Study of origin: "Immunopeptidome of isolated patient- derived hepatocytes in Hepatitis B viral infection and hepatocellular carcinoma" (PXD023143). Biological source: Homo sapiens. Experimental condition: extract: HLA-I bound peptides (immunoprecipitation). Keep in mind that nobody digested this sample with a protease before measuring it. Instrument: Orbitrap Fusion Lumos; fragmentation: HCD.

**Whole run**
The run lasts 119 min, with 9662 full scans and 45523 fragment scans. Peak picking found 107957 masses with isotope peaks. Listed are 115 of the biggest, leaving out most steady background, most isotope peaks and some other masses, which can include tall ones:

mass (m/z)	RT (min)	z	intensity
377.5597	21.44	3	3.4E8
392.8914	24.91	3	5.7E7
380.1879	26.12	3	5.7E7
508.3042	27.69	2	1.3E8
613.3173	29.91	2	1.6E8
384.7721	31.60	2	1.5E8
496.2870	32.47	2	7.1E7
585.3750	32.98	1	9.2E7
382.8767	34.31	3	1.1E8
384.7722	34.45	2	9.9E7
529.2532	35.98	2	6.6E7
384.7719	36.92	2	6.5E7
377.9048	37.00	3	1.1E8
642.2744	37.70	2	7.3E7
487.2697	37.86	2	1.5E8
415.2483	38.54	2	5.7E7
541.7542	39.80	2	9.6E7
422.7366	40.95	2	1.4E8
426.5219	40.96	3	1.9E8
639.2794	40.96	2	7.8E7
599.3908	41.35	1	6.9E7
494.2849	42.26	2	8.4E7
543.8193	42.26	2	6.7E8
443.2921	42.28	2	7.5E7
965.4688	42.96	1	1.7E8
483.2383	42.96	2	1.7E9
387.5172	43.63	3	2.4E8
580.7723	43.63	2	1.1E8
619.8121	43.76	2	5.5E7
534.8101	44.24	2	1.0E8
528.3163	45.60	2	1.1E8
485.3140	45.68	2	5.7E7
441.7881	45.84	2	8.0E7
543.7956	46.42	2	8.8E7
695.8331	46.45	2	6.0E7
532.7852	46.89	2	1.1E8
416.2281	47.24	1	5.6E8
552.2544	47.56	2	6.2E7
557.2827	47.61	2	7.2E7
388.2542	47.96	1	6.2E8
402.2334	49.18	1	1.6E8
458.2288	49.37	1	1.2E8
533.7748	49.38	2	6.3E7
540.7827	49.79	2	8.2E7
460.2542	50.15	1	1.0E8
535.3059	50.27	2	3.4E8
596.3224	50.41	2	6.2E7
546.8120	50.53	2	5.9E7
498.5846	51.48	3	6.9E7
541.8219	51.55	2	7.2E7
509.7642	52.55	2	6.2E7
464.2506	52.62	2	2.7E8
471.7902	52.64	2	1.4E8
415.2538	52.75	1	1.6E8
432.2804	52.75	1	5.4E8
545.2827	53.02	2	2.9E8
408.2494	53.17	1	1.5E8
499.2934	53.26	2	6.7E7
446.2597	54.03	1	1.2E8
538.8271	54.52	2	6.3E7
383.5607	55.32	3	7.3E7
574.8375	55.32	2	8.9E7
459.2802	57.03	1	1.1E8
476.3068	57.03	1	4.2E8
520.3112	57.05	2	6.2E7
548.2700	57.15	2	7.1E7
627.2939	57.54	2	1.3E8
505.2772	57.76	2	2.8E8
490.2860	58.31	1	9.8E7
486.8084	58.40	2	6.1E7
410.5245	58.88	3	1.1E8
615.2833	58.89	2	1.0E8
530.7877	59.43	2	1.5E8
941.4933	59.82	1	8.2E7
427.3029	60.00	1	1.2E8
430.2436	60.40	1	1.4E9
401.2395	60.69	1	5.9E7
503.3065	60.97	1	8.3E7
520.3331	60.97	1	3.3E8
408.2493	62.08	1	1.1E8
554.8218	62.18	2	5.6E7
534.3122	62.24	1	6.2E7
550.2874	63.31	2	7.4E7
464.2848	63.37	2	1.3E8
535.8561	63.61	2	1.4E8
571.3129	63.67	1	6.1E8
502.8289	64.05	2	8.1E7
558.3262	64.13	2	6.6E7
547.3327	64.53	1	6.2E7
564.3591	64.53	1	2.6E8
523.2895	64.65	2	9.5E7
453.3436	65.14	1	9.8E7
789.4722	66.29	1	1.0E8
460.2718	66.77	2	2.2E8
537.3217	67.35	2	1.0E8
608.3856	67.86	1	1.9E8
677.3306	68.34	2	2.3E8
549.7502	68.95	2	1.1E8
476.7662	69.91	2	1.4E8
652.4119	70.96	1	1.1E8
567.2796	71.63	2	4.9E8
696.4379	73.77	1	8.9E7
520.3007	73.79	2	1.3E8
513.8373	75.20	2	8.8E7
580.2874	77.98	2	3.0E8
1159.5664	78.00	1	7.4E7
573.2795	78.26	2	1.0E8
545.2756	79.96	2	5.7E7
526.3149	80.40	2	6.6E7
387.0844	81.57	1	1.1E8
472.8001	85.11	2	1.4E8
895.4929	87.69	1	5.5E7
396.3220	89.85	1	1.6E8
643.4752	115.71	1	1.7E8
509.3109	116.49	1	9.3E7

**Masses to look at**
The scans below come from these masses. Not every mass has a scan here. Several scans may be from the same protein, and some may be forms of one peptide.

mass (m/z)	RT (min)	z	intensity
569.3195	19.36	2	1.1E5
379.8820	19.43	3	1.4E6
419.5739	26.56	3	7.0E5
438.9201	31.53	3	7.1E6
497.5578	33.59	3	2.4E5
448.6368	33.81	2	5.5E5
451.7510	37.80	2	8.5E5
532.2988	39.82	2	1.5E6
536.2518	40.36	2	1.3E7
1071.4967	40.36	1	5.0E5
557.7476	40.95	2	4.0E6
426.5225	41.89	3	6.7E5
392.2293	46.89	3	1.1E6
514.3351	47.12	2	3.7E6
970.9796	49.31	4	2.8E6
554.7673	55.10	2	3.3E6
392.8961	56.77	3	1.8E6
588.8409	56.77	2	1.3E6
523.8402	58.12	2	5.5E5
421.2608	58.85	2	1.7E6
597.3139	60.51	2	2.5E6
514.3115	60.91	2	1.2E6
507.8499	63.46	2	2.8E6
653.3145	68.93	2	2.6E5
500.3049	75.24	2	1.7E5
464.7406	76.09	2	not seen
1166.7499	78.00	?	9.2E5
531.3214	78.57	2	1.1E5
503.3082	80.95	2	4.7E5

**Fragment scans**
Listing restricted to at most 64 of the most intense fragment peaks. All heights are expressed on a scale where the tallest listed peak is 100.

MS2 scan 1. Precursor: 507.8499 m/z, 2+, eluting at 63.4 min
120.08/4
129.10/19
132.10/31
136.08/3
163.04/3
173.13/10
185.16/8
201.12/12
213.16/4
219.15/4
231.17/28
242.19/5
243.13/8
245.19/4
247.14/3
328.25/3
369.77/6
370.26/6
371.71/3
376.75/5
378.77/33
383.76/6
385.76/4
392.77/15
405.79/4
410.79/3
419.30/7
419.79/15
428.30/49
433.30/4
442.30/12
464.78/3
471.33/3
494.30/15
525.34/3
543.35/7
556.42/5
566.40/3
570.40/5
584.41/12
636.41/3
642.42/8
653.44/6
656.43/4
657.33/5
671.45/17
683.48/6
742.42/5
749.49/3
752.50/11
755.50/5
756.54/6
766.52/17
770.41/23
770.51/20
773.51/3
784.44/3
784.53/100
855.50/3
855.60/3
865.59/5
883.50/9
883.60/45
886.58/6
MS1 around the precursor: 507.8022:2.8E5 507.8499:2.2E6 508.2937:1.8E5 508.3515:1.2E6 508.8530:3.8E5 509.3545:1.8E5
Candidate: KLKTISLVI - 98%
Protein: Plectin (PLEC, Q15149)
Peak assignments:
132.10,y1
173.13,int. IS-CO
201.12,int. IS
213.16,y2-H2O
231.17,y2
242.19,b2
383.76,b7-H2O 2+
392.77,b7 2+
433.30,b8-H2O 2+
442.30,b8 2+
471.33,b4
556.42,a5
566.40,b5-H2O
584.41,b5
653.44,b6-H2O
671.45,b6
755.50,y7-H2O
756.54,a7
766.52,b7-H2O
773.51,y7
784.53,b7
855.60,a8
865.59,b8-H2O
883.60,b8

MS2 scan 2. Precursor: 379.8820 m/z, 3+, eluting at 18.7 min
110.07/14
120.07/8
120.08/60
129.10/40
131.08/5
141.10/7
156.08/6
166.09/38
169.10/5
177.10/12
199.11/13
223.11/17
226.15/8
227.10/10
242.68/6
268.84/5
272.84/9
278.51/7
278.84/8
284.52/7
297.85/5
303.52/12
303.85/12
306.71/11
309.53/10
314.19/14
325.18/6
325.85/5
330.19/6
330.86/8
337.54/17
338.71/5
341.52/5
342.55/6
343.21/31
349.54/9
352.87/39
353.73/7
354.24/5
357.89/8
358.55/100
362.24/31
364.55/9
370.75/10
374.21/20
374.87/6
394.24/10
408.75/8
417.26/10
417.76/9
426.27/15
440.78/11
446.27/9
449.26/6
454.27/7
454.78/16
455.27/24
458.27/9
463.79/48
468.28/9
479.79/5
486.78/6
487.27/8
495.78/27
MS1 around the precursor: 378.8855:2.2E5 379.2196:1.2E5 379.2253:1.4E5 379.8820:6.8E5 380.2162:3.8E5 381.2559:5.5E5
Candidate: RRKAM[Oxidation]KQGF - 99%
Protein: Septin-9 (SEPTIN9, Q9UHD8)
Peak assignments:
120.08,Imm-F
166.09,y1
223.11,y2
358.55,prec-CH4SO 3+
374.21,prec-NH3 3+
394.24,b6 2+
449.26,b7-H2O 2+
458.27,b7 2+
486.78,b8 2+

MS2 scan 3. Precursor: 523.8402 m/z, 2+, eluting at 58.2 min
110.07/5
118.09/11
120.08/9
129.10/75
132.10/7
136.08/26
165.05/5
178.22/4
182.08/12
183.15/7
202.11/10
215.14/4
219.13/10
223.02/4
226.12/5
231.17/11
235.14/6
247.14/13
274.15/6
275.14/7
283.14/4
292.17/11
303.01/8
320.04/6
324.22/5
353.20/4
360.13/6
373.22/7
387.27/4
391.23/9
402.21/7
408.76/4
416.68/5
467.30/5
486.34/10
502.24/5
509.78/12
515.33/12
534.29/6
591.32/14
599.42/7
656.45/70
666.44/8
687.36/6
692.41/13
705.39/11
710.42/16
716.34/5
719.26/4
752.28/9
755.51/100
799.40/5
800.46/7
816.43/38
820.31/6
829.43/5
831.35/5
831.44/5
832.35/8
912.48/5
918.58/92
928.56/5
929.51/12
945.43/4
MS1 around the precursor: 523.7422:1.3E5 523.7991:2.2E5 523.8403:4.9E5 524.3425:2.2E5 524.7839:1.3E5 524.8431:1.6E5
Candidate: KYVGLVRVL - 99%
Protein: Leucine-rich PPR motif-containing protein, mitochondrial (LRPPRC, P42704)
Peak assignments:
132.10,y1
136.08,Imm-Y
231.17,y2
274.15,b2-H2O
275.14,b2-NH3
292.17,b2
373.22,b3-H2O
387.27,y3
391.23,b3
408.76,b7 2+
486.34,y4
515.33,prec-NH3 2+
599.42,y5
656.45,y6
755.51,y7
918.58,y8

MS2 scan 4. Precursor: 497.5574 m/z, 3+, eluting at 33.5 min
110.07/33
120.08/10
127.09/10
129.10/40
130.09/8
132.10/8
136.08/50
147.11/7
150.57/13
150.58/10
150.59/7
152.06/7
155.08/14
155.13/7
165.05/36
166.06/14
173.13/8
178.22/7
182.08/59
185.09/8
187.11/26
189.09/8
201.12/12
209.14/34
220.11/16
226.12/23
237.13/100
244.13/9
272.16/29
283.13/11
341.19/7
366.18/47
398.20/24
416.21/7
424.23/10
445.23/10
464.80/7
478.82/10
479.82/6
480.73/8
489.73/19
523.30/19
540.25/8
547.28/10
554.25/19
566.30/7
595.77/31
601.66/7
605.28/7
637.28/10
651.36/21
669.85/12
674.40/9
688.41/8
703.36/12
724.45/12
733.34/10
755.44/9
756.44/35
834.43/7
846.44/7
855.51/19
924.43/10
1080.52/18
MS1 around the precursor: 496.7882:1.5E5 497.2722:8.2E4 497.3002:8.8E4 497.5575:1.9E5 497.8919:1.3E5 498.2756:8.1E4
Candidate: VTDHIHAGM[Oxidation]ETTY - 99%
Protein: Ceruloplasmin (CP, P00450)
Peak assignments:
110.07,Imm-H
136.08,Imm-Y
173.13,a2
182.08,y1
201.12,b2
283.13,y2
366.18,int. DHI
416.21,b8 2+
480.73,b9-H2O 2+
489.73,b9 2+
554.25,b10 2+
566.30,b5
595.77,b11-H2O 2+
703.36,b6

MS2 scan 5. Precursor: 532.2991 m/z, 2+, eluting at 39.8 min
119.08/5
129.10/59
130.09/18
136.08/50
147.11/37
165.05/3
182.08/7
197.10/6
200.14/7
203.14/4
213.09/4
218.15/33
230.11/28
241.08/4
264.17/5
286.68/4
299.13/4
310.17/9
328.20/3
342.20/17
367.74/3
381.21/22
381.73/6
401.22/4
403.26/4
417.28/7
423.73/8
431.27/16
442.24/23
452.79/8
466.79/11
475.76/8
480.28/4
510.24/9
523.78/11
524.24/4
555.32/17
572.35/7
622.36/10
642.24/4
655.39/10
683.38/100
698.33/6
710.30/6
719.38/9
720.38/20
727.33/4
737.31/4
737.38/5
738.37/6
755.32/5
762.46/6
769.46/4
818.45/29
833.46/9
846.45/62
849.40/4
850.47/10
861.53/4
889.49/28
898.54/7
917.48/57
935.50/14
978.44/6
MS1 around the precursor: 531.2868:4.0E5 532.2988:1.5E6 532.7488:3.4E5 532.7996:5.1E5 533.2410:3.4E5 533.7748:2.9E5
Candidate: GRLDLQYAK - 99%
Protein: Plectin (PLEC, Q15149)
Peak assignments:
129.10,y1-H2O
130.09,y1-NH3
136.08,Imm-Y
147.11,y1
197.10,b2-NH3
200.14,y2-H2O
218.15,y2
342.20,b6 2+
381.21,y3
423.73,b7 2+
442.24,b4
523.78,prec-NH3 2+
555.32,b5
622.36,y5
655.39,a6
683.38,b6
719.38,y6-H2O
737.38,y6
818.45,a7
846.45,b7
850.47,y7
889.49,a8
917.48,b8

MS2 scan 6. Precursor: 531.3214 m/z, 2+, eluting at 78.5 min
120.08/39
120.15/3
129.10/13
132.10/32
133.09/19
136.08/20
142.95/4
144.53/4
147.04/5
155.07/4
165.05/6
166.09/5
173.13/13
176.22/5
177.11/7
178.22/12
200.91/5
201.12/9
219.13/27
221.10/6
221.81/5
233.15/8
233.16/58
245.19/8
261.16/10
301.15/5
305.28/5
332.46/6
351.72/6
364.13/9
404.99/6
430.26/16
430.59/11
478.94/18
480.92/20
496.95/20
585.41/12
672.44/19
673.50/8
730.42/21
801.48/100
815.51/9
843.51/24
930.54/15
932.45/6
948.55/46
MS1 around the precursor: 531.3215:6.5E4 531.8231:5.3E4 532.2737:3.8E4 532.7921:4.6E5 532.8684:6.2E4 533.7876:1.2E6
Candidate: LFEARIISL - 95%
Protein: Plectin (PLEC, Q15149)
Peak assignments:
120.08,Imm-F
132.10,y1
201.12,y2-H2O
219.13,y2
233.16,a2
261.16,b2
672.44,y6
730.42,b6
801.48,y7
815.51,a7
843.51,b7
930.54,b8
948.55,y8

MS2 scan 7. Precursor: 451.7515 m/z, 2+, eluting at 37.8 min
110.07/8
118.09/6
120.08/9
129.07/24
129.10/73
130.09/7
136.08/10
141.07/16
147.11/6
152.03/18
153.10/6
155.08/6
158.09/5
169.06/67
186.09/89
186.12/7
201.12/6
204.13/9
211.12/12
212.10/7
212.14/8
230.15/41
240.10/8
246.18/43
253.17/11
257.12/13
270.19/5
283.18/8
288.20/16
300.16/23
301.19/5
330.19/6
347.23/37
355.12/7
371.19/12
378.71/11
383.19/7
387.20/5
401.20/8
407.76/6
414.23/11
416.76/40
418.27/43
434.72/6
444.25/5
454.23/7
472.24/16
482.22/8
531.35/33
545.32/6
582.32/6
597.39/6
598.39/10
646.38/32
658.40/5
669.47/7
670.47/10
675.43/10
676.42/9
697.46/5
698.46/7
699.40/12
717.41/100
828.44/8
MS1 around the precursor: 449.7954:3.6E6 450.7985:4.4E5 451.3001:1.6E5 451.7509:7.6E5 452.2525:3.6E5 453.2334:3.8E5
Candidate: GQADLATKV - 99%
Protein: Constitutive coactivator of PPAR-gamma-like protein 2 (FAM120C, Q9NX05)
Peak assignments:
118.09,y1
158.09,a2
169.06,b2-NH3
186.09,b2
201.12,y4-NH3 2+
212.14,int. TK-H2O
230.15,int. TK
240.10,b3-NH3
246.18,y2
257.12,b3
283.18,int. ATK-H2O
300.16,int. ADL
301.19,int. ATK
347.23,y3
355.12,b4-NH3
371.19,int. ADLA
401.20,int. DLAT
414.23,y8-H2O 2+
418.27,y4
531.35,y5
646.38,y6
699.40,y7-H2O
717.41,y7
828.44,y8-NH3

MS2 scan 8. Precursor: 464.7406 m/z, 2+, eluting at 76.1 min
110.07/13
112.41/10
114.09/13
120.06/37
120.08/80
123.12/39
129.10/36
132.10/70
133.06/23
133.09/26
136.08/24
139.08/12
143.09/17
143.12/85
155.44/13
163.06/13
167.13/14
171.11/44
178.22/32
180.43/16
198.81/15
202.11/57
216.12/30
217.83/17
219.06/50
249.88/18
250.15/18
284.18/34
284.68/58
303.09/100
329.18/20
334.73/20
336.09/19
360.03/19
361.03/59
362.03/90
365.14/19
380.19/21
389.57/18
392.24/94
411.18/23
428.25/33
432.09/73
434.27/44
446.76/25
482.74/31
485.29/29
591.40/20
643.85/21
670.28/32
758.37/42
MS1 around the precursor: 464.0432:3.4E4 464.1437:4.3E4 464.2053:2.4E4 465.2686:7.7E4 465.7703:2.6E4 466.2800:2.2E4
Candidate: none found

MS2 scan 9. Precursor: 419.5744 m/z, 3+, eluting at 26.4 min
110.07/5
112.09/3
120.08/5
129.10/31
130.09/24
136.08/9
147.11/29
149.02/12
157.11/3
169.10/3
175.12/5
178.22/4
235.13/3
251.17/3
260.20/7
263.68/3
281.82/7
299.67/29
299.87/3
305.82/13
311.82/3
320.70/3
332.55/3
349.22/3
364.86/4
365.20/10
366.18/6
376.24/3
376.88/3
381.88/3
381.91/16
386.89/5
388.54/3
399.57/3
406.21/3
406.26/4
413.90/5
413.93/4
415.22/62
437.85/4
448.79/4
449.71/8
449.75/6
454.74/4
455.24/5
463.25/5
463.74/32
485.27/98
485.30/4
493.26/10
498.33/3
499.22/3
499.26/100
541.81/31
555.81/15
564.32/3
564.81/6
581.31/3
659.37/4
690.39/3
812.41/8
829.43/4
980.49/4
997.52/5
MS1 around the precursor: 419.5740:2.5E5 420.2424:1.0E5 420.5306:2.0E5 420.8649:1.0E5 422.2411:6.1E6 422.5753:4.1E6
Candidate: RRLGDSSGPALK - 99%
Protein: Septin-9 (SEPTIN9, Q9UHD8)
Peak assignments:
112.09,Imm-R-NH3
129.10,y1-H2O
130.09,y1-NH3
147.11,y1
157.11,b2 2+
169.10,int. PA
260.20,y2
299.67,b5 2+
406.21,b8-H2O 2+
413.90,prec-NH3 3+
415.22,b8 2+
454.74,b9-H2O 2+
455.24,b9-H2O 2+ isotope
463.74,b9 2+
485.30,y5
499.26,b10 2+
555.81,b11 2+
581.31,b5-NH3
659.37,y7
812.41,b8-NH3
829.43,b8
980.49,b10-NH3
997.52,b10

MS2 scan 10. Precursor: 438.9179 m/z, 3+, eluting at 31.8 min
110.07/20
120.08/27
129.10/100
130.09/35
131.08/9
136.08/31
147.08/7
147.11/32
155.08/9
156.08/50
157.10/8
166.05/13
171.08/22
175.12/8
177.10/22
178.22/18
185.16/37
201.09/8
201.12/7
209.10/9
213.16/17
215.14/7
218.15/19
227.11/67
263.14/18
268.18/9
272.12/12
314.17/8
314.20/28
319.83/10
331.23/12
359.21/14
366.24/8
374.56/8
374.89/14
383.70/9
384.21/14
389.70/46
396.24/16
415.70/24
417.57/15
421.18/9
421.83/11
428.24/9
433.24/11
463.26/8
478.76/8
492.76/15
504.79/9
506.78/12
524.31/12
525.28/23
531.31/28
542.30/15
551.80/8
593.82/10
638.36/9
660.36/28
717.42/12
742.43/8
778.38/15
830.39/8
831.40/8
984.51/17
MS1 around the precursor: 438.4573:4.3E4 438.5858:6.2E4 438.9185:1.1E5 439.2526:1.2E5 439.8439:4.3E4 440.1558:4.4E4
Candidate: KRQELEAELAK - 99%
Protein: Plectin (PLEC, Q15149)
Peak assignments:
129.10,y1-H2O
130.09,y1-NH3
147.11,y1
201.12,y2-NH3
218.15,y2
263.14,b4-NH3 2+
268.18,b2-NH3
314.17,int. LEA
331.23,y3
384.21,b6-NH3 2+
396.24,b3-NH3
428.24,b7 2+
433.24,prec-NH3 3+
492.76,b8 2+
525.28,b4-NH3
531.31,y5
542.30,b4
593.82,y10 2+
638.36,b5-NH3
660.36,y6
984.51,b8

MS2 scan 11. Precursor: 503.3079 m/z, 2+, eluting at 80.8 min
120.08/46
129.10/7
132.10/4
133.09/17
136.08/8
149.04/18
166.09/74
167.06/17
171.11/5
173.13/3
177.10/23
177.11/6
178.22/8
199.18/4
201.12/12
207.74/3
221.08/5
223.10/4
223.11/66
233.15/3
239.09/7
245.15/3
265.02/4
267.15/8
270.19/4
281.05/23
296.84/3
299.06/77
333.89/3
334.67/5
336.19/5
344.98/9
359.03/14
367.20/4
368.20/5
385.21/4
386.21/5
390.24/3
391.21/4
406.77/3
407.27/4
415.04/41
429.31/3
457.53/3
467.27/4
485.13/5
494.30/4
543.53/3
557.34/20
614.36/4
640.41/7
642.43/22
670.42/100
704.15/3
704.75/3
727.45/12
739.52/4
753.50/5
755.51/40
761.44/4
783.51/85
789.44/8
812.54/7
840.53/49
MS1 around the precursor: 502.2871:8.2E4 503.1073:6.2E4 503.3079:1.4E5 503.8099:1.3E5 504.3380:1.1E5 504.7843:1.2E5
Candidate: IRSSLLLGF - 90%
Protein: Leucine-rich PPR motif-containing protein, mitochondrial (LRPPRC, P42704)
Peak assignments:
120.08,Imm-F
166.09,y1
171.11,int. LG
173.13,int. SL-CO
201.12,int. SL
223.11,y2
270.19,b2
336.19,y3
494.30,prec-H2O 2+
557.34,b5
642.43,a6
670.42,b6
755.51,a7
783.51,b7
812.54,a8
840.53,b8

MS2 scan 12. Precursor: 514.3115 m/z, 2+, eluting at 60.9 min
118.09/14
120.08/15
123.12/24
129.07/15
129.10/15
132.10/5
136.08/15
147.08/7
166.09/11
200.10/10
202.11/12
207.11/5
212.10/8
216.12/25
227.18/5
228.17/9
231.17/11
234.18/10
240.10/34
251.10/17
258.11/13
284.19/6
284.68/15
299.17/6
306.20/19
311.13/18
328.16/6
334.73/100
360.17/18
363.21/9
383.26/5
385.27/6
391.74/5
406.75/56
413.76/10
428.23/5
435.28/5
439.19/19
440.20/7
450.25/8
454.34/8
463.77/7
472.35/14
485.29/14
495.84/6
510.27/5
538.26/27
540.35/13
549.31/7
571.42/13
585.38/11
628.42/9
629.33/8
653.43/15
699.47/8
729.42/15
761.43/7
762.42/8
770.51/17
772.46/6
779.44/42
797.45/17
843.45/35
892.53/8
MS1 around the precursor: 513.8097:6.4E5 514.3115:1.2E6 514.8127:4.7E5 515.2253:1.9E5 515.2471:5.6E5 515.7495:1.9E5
Candidate: EQAQVKLLV - 99%
Protein: Transcription factor E4F1 (E4F1, Q66K89)
Peak assignments:
118.09,y1
231.17,y2
240.10,b2-H2O
258.11,b2
299.17,int. AQV
311.13,b3-H2O
328.16,int. QAQ
439.19,b4-H2O
454.34,y4-H2O
472.35,y4
538.26,b5-H2O
571.42,y5
699.47,y6
770.51,y7
779.44,b7-H2O
797.45,b7
892.53,b8-H2O

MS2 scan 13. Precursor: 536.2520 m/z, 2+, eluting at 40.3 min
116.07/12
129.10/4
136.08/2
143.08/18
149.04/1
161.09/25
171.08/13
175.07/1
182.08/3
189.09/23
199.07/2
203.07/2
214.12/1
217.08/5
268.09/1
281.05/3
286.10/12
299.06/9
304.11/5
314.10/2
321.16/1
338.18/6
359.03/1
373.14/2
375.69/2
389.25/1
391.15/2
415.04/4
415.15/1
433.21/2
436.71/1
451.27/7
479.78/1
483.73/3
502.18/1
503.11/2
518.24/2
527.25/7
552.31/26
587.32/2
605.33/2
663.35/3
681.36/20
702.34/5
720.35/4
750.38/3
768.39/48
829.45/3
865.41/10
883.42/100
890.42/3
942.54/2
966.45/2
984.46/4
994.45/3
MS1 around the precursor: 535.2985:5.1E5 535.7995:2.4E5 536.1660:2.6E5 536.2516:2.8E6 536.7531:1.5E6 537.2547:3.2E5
Candidate: STDSETLRY - 99%
Protein: Synaptotagmin-like protein 2 (SYTL2, Q9HCH5)
Peak assignments:
136.08,Imm-Y
161.09,a2
171.08,b2-H2O
175.07,int. DS-CO
182.08,y1
189.09,b2
199.07,int. TD-H2O
203.07,int. DS
217.08,int. TD
286.10,b3-H2O
304.11,b3
321.16,y2-NH3
338.18,y2
373.14,b4-H2O
375.69,y6-H2O 2+
391.15,b4
433.21,y7-H2O 2+
436.71,b8-H2O 2+
451.27,y3
483.73,y8-H2O 2+
502.18,b5-H2O
527.25,prec-H2O 2+
552.31,y4
663.35,y5-H2O
681.36,y5
750.38,y6-H2O
768.39,y6
865.41,y7-H2O
883.42,y7
890.42,b8
966.45,y8-H2O
984.46,y8

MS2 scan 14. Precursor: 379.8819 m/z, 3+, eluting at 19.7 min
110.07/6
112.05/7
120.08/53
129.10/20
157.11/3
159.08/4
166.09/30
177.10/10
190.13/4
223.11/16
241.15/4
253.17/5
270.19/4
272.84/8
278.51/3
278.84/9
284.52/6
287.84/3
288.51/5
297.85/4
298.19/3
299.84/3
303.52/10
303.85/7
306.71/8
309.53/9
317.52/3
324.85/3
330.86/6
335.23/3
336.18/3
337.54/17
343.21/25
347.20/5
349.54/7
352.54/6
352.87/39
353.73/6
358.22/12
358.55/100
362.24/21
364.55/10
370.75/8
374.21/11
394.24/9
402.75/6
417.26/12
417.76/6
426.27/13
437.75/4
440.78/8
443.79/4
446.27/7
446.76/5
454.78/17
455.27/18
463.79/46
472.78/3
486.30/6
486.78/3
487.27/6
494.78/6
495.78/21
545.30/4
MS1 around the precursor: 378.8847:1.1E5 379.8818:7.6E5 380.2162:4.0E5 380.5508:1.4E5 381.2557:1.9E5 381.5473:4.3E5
The same precursor as scan 2. The peaks in common include that scan's b6 2+, b8 2+, y1 and y2.
Candidate: RRKAM[Oxidation]KQGF - 98%
Protein: Septin-9 (SEPTIN9, Q9UHD8)
Peak assignments:
120.08,Imm-F
157.11,b2 2+
166.09,y1
223.11,y2
358.55,prec-CH4SO 3+
374.21,prec-NH3 3+
394.24,b6 2+
486.78,b8 2+

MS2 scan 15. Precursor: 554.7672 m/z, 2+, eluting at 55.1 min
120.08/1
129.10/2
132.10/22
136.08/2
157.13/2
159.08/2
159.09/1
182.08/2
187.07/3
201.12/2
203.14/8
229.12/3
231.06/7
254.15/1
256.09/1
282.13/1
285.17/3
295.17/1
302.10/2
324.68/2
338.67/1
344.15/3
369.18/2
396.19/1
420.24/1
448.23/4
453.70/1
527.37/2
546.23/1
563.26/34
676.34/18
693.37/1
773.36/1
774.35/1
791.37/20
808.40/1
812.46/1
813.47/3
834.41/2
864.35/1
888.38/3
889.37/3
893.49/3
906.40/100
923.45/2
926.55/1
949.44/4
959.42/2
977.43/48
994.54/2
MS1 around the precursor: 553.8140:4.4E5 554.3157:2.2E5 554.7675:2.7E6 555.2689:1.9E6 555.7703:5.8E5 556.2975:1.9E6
Candidate: RQYDIDDAI - 99%
Protein: Plectin (PLEC, Q15149)
Peak assignments:
132.10,y1
136.08,Imm-Y
159.08,int. DA-CO
187.07,int. DA
201.12,int. DI-CO
203.14,y2
229.12,int. DI
231.06,int. DD
282.13,b4 2+
285.17,b2
302.10,int. DDA
338.67,b5 2+
344.15,int. DID
396.19,b6 2+
420.24,a3
448.23,b3
453.70,b7 2+
546.23,b4-NH3
563.26,b4
676.34,b5
773.36,b6-H2O
774.35,b6-NH3
791.37,b6
888.38,b7-H2O
889.37,b7-NH3
906.40,b7
949.44,a8
959.42,b8-H2O
977.43,b8

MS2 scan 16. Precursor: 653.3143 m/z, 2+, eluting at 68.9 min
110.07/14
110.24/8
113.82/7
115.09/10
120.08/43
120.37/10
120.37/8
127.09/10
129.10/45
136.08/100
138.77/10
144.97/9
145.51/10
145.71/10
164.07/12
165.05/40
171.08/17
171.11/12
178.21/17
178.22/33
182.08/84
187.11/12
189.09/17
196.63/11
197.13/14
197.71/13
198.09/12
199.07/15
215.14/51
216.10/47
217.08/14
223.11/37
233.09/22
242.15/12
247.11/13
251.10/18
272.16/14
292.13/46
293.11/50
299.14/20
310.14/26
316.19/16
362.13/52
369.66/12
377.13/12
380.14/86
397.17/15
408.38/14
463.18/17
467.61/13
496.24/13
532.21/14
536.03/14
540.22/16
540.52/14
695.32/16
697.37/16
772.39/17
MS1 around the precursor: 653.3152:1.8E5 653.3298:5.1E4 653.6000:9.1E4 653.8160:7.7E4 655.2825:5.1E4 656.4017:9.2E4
Candidate: YSELTTLTSQY - 99%
Protein: Plectin (PLEC, Q15149)
Peak assignments:
136.08,Imm-Y
164.07,y1-H2O
182.08,y1
223.11,a2
233.09,b2-H2O
251.10,b2
292.13,y2-H2O
293.11,y2-NH3
310.14,y2
316.19,int. LTT
362.13,b3-H2O
380.14,b3
397.17,y3
695.32,b6

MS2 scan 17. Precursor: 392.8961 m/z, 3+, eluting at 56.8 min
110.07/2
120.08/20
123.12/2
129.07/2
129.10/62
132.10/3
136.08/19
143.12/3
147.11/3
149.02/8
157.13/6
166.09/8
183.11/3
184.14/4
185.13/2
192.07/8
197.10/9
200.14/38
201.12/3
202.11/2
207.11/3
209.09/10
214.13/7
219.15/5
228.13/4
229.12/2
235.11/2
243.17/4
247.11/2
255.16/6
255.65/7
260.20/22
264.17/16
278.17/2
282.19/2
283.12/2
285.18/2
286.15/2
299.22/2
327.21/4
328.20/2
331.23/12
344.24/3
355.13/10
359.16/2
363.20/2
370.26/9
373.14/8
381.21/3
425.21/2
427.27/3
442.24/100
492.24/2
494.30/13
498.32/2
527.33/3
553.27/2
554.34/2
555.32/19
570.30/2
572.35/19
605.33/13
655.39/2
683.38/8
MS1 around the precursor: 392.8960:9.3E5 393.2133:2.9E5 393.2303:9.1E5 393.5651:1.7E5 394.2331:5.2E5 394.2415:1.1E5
Against scan 5, this peptide measures about 113.08 Da heavier. Shared peaks include that scan's b4, b5 and b6. Shifted by that mass: that scan's y1 to 260.20 (y2 here), y2 to 331.23 (y3 here), y3 to 494.30 (y4 here).
Candidate: GRLDLQYAKL - 99%
Protein: Plectin (PLEC, Q15149)
Peak assignments:
132.10,y1
136.08,Imm-Y
197.10,b2-NH3
200.14,int. AK
201.12,int. LD-CO
207.11,int. YA-CO
214.13,b2
229.12,int. LD
235.11,int. YA
243.17,y2-NH3
260.20,y2
278.17,b5 2+
299.22,a3
327.21,b3
331.23,y3
363.20,int. YAK
425.21,b4-NH3
442.24,b4
494.30,y4
527.33,a5
555.32,b5
605.33,y5-NH3
655.39,a6
683.38,b6

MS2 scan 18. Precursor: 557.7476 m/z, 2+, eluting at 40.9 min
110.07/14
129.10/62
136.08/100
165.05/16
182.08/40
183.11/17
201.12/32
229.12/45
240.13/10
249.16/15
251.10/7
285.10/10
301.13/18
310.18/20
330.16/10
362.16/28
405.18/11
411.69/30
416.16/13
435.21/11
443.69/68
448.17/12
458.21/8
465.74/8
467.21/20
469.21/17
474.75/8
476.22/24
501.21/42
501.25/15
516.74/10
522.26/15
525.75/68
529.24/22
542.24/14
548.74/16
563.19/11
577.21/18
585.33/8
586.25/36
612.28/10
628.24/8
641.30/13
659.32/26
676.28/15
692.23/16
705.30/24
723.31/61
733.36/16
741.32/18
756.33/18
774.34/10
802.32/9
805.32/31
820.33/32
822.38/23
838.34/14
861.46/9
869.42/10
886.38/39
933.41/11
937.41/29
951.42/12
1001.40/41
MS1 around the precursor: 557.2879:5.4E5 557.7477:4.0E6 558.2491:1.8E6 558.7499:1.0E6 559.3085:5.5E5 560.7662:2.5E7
Candidate: LDYHM[Oxidation]EKY - 99%
Protein: Arsenite methyltransferase (AS3MT, Q9HBK9)
Peak assignments:
110.07,Imm-H
136.08,Imm-Y
182.08,y1
201.12,a2
229.12,b2
285.10,int. HM[Oxidation]
301.13,int. YH
310.18,y2
330.16,y5-CH4SO 2+
362.16,y5 2+
405.18,int. M[Oxidation]EK
411.69,y6-CH4SO 2+
416.16,int. DYH
443.69,y6 2+
448.17,int. YHM[Oxidation]
458.21,b7-H2O 2+
467.21,b7 2+
469.21,y7-CH4SO 2+
501.21,y7 2+
501.25,a4
522.26,y4-CH4SO
525.75,prec-CH4SO 2+
529.24,b4
542.24,int. HM[Oxidation]EK
548.74,prec-H2O 2+
563.19,int. DYHM[Oxidation]
577.21,int. YHM[Oxidation]E
586.25,y4
612.28,b5-CH4SO
659.32,y5-CH4SO
676.28,b5
705.30,y5-H2O
723.31,y5
741.32,b6-CH4SO
805.32,b6
822.38,y6-CH4SO
869.42,b7-CH4SO
886.38,y6
933.41,b7
937.41,y7-CH4SO
1001.40,y7

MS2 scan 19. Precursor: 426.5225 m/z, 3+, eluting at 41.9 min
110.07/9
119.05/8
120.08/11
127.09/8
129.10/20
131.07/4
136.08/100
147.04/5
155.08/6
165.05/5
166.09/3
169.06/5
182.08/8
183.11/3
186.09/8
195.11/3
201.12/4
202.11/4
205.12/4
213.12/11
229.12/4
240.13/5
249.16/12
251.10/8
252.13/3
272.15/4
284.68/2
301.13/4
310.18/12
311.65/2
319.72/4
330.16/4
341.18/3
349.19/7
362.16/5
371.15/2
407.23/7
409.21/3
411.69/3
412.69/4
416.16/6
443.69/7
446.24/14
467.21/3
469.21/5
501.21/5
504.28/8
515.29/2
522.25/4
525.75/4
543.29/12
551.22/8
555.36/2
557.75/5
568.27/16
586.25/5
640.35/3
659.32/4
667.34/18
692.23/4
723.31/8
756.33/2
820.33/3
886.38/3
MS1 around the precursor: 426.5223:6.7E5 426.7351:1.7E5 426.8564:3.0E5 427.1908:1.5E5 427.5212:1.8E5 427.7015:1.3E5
Against scan 18, the neutral mass is about 163.07 Da heavier. The peaks in common include that scan's y1, y2, y4, y5, y5 2+, y6, y6 2+ and y7 2+.
Candidate: YLDYHM[Oxidation]EKY - 99%
Protein: Arsenite methyltransferase (AS3MT, Q9HBK9)
Peak assignments:
110.07,Imm-H
136.08,Imm-Y
182.08,y1
249.16,a2
310.18,y2
330.16,y5-CH4SO 2+
362.16,y5 2+
411.69,y6-CH4SO 2+
416.16,int. DYH
443.69,y6 2+
469.21,y7-CH4SO 2+
501.21,y7 2+
522.25,y4-CH4SO
525.75,y8-CH4SO 2+
557.75,y8 2+
586.25,y4
659.32,y5-CH4SO
723.31,y5
886.38,y6

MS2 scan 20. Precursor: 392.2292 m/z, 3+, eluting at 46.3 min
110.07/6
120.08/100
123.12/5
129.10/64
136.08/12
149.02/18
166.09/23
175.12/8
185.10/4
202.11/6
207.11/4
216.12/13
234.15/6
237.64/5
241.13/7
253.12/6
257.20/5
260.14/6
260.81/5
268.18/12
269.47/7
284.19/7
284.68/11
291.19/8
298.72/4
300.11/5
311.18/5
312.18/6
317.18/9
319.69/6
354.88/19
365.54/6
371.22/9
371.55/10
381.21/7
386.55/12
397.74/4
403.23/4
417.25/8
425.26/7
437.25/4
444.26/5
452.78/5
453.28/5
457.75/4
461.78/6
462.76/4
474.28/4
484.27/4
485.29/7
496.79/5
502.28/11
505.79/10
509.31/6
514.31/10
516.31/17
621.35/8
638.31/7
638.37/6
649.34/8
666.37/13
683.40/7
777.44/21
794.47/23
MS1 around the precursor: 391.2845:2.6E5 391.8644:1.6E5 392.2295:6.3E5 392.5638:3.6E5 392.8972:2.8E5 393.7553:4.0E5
Candidate: KRFSFKKSF - 99%
Protein: Myristoylated alanine-rich C-kinase substrate (MARCKS, P29966)
Peak assignments:
120.08,Imm-F
166.09,y1
253.12,y2
257.20,int. KK
268.18,b2-NH3
381.21,y3
386.55,prec-NH3 3+
397.74,b6 2+
452.78,b7-H2O 2+
453.28,b7-NH3 2+
461.78,b7 2+
496.79,b8-NH3 2+
502.28,b4-NH3
509.31,y4
638.37,a5
649.34,b5-NH3
666.37,b5
777.44,b6-NH3
794.47,b6

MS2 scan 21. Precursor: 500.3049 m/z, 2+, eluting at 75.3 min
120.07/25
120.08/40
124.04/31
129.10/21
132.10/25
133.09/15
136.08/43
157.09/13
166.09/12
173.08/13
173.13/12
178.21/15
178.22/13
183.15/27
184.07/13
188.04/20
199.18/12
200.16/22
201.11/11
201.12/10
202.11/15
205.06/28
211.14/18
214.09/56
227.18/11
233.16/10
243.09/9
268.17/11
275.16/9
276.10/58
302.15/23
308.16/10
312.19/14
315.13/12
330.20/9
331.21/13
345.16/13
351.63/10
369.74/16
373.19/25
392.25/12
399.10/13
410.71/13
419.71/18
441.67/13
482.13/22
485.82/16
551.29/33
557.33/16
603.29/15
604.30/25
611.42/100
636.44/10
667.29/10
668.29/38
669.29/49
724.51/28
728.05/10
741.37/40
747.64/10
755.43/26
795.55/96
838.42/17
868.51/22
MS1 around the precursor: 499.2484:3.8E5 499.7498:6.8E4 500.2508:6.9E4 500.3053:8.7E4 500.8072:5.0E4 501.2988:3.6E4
Candidate: GM[Oxidation]ALPRLII - 99%
Protein: Recombining binding protein suppressor of hairless (RBPJ, Q06330)
Peak assignments:
132.10,y1
205.06,b2
227.18,y2-H2O
276.10,b3
611.42,y5
724.51,y6
755.43,b7
795.55,y7
868.51,b8

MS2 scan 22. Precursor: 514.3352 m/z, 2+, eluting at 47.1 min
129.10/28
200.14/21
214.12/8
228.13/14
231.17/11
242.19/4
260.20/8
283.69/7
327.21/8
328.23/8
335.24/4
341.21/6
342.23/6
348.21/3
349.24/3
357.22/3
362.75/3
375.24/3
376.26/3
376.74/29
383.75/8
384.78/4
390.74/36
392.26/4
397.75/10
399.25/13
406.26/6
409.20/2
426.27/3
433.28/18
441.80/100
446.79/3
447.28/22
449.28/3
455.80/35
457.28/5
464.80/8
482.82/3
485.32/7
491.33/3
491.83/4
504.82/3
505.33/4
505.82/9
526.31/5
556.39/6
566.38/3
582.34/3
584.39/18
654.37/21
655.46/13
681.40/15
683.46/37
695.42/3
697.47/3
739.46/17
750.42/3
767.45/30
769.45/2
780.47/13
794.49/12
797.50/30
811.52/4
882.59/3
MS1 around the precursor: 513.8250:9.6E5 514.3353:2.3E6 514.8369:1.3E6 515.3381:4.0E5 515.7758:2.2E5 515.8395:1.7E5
Candidate: RLSKVVNIV - 99%
Protein: Septin-9 (SEPTIN9, Q9UHD8)
Peak assignments:
231.17,y2
283.69,b5-H2O 2+
342.23,b6 2+
357.22,b3
390.74,b7-NH3 2+
399.25,b7 2+
426.27,y4-H2O
446.79,b8-H2O 2+
447.28,b8-NH3 2+
455.80,b8 2+
485.32,b4
505.33,prec-H2O 2+
505.82,prec-NH3 2+
556.39,a5
566.38,b5-H2O
584.39,b5
655.46,a6
683.46,b6
780.47,b7-NH3
797.50,b7

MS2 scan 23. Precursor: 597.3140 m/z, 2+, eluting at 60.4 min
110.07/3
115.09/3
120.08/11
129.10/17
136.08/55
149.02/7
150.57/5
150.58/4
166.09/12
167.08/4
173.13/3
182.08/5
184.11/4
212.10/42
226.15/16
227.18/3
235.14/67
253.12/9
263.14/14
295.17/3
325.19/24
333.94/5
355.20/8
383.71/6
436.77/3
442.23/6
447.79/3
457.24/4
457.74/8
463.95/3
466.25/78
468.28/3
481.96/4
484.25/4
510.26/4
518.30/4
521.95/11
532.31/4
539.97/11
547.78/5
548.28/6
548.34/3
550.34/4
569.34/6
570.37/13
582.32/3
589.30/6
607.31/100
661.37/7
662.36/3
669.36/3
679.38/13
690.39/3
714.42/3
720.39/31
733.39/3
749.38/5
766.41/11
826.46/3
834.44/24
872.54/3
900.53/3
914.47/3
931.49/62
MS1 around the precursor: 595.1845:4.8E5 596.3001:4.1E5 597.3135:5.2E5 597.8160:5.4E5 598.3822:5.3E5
Candidate: VYPNLPKESF - 99%
Protein: Flavin-containing monooxygenase 3 (FMO3, P31513)
Peak assignments:
120.08,Imm-F
136.08,Imm-Y
166.09,y1
184.11,int. PN-CO
212.10,int. PN
226.15,int. PK
235.14,a2
253.12,y2
263.14,b2
325.19,int. PNL
355.20,int. PKE
442.23,int. PKES
457.24,y8-H2O 2+
457.74,y8-NH3 2+
466.25,y8 2+
468.28,int. LPKE
510.26,y4
547.78,y9 2+
548.28,y9 2+ isotope
550.34,int. PNLPK
589.30,y5-H2O
607.31,y5
679.38,int. PNLPKE
720.39,y6
834.44,y7
914.47,y8-NH3
931.49,y8

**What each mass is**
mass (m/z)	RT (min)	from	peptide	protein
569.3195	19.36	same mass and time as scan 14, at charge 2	RRKAM[Oxidation]KQGF	SEPTIN9
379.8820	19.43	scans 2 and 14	RRKAM[Oxidation]KQGF	SEPTIN9
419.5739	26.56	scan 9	RRLGDSSGPALK	SEPTIN9
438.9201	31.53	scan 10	KRQELEAELAK	PLEC
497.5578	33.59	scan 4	VTDHIHAGM[Oxidation]ETTY	CP
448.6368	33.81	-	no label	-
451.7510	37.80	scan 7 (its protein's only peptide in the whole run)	GQADLATKV	FAM120C (rests on one peptide)
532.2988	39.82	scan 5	GRLDLQYAK	PLEC
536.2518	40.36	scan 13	STDSETLRY	SYTL2
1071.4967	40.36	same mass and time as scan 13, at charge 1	STDSETLRY	SYTL2
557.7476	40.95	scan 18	LDYHM[Oxidation]EKY	AS3MT
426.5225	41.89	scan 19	YLDYHM[Oxidation]EKY	AS3MT
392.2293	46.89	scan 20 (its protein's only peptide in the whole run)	KRFSFKKSF	MARCKS (rests on one peptide)
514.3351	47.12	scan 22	RLSKVVNIV	SEPTIN9
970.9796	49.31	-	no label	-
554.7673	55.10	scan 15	RQYDIDDAI	PLEC
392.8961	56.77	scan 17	GRLDLQYAKL	PLEC
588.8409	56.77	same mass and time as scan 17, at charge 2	GRLDLQYAKL	PLEC
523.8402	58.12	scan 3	KYVGLVRVL	LRPPRC
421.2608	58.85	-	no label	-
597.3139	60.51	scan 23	VYPNLPKESF	FMO3
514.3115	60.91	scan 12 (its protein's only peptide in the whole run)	EQAQVKLLV	E4F1 (rests on one peptide)
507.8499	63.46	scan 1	KLKTISLVI	PLEC
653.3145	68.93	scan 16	YSELTTLTSQY	PLEC
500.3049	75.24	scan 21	GM[Oxidation]ALPRLII	RBPJ
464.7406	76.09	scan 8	no label	-
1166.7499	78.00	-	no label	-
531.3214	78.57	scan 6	LFEARIISL	PLEC
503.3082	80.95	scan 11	IRSSLLLGF	LRPPRC

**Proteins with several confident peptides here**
- Scans 1, 5, 6, 10, 15, 16 and 17: 7 peptides of Plectin (PLEC, Q15149). These scans cover residues 732-741, 1224-1232, 1460-1470, 1886-1896, 3789-3797 and 4338-4346 of its 4684 residues.
- Scans 2, 9, 14 and 22: 3 peptides of Septin-9 (SEPTIN9, Q9UHD8). These scans cover residues 17-28, 289-297 and 432-440 of its 586 residues.
- Scans 3 and 11: 2 peptides of Leucine-rich PPR motif-containing protein, mitochondrial (LRPPRC, P42704). These scans cover residues 540-548 and 750-758 of its 1394 residues.
- Scans 18 and 19: 2 peptides of Arsenite methyltransferase (AS3MT, Q9HBK9). These scans cover residues 114-122 of its 375 residues.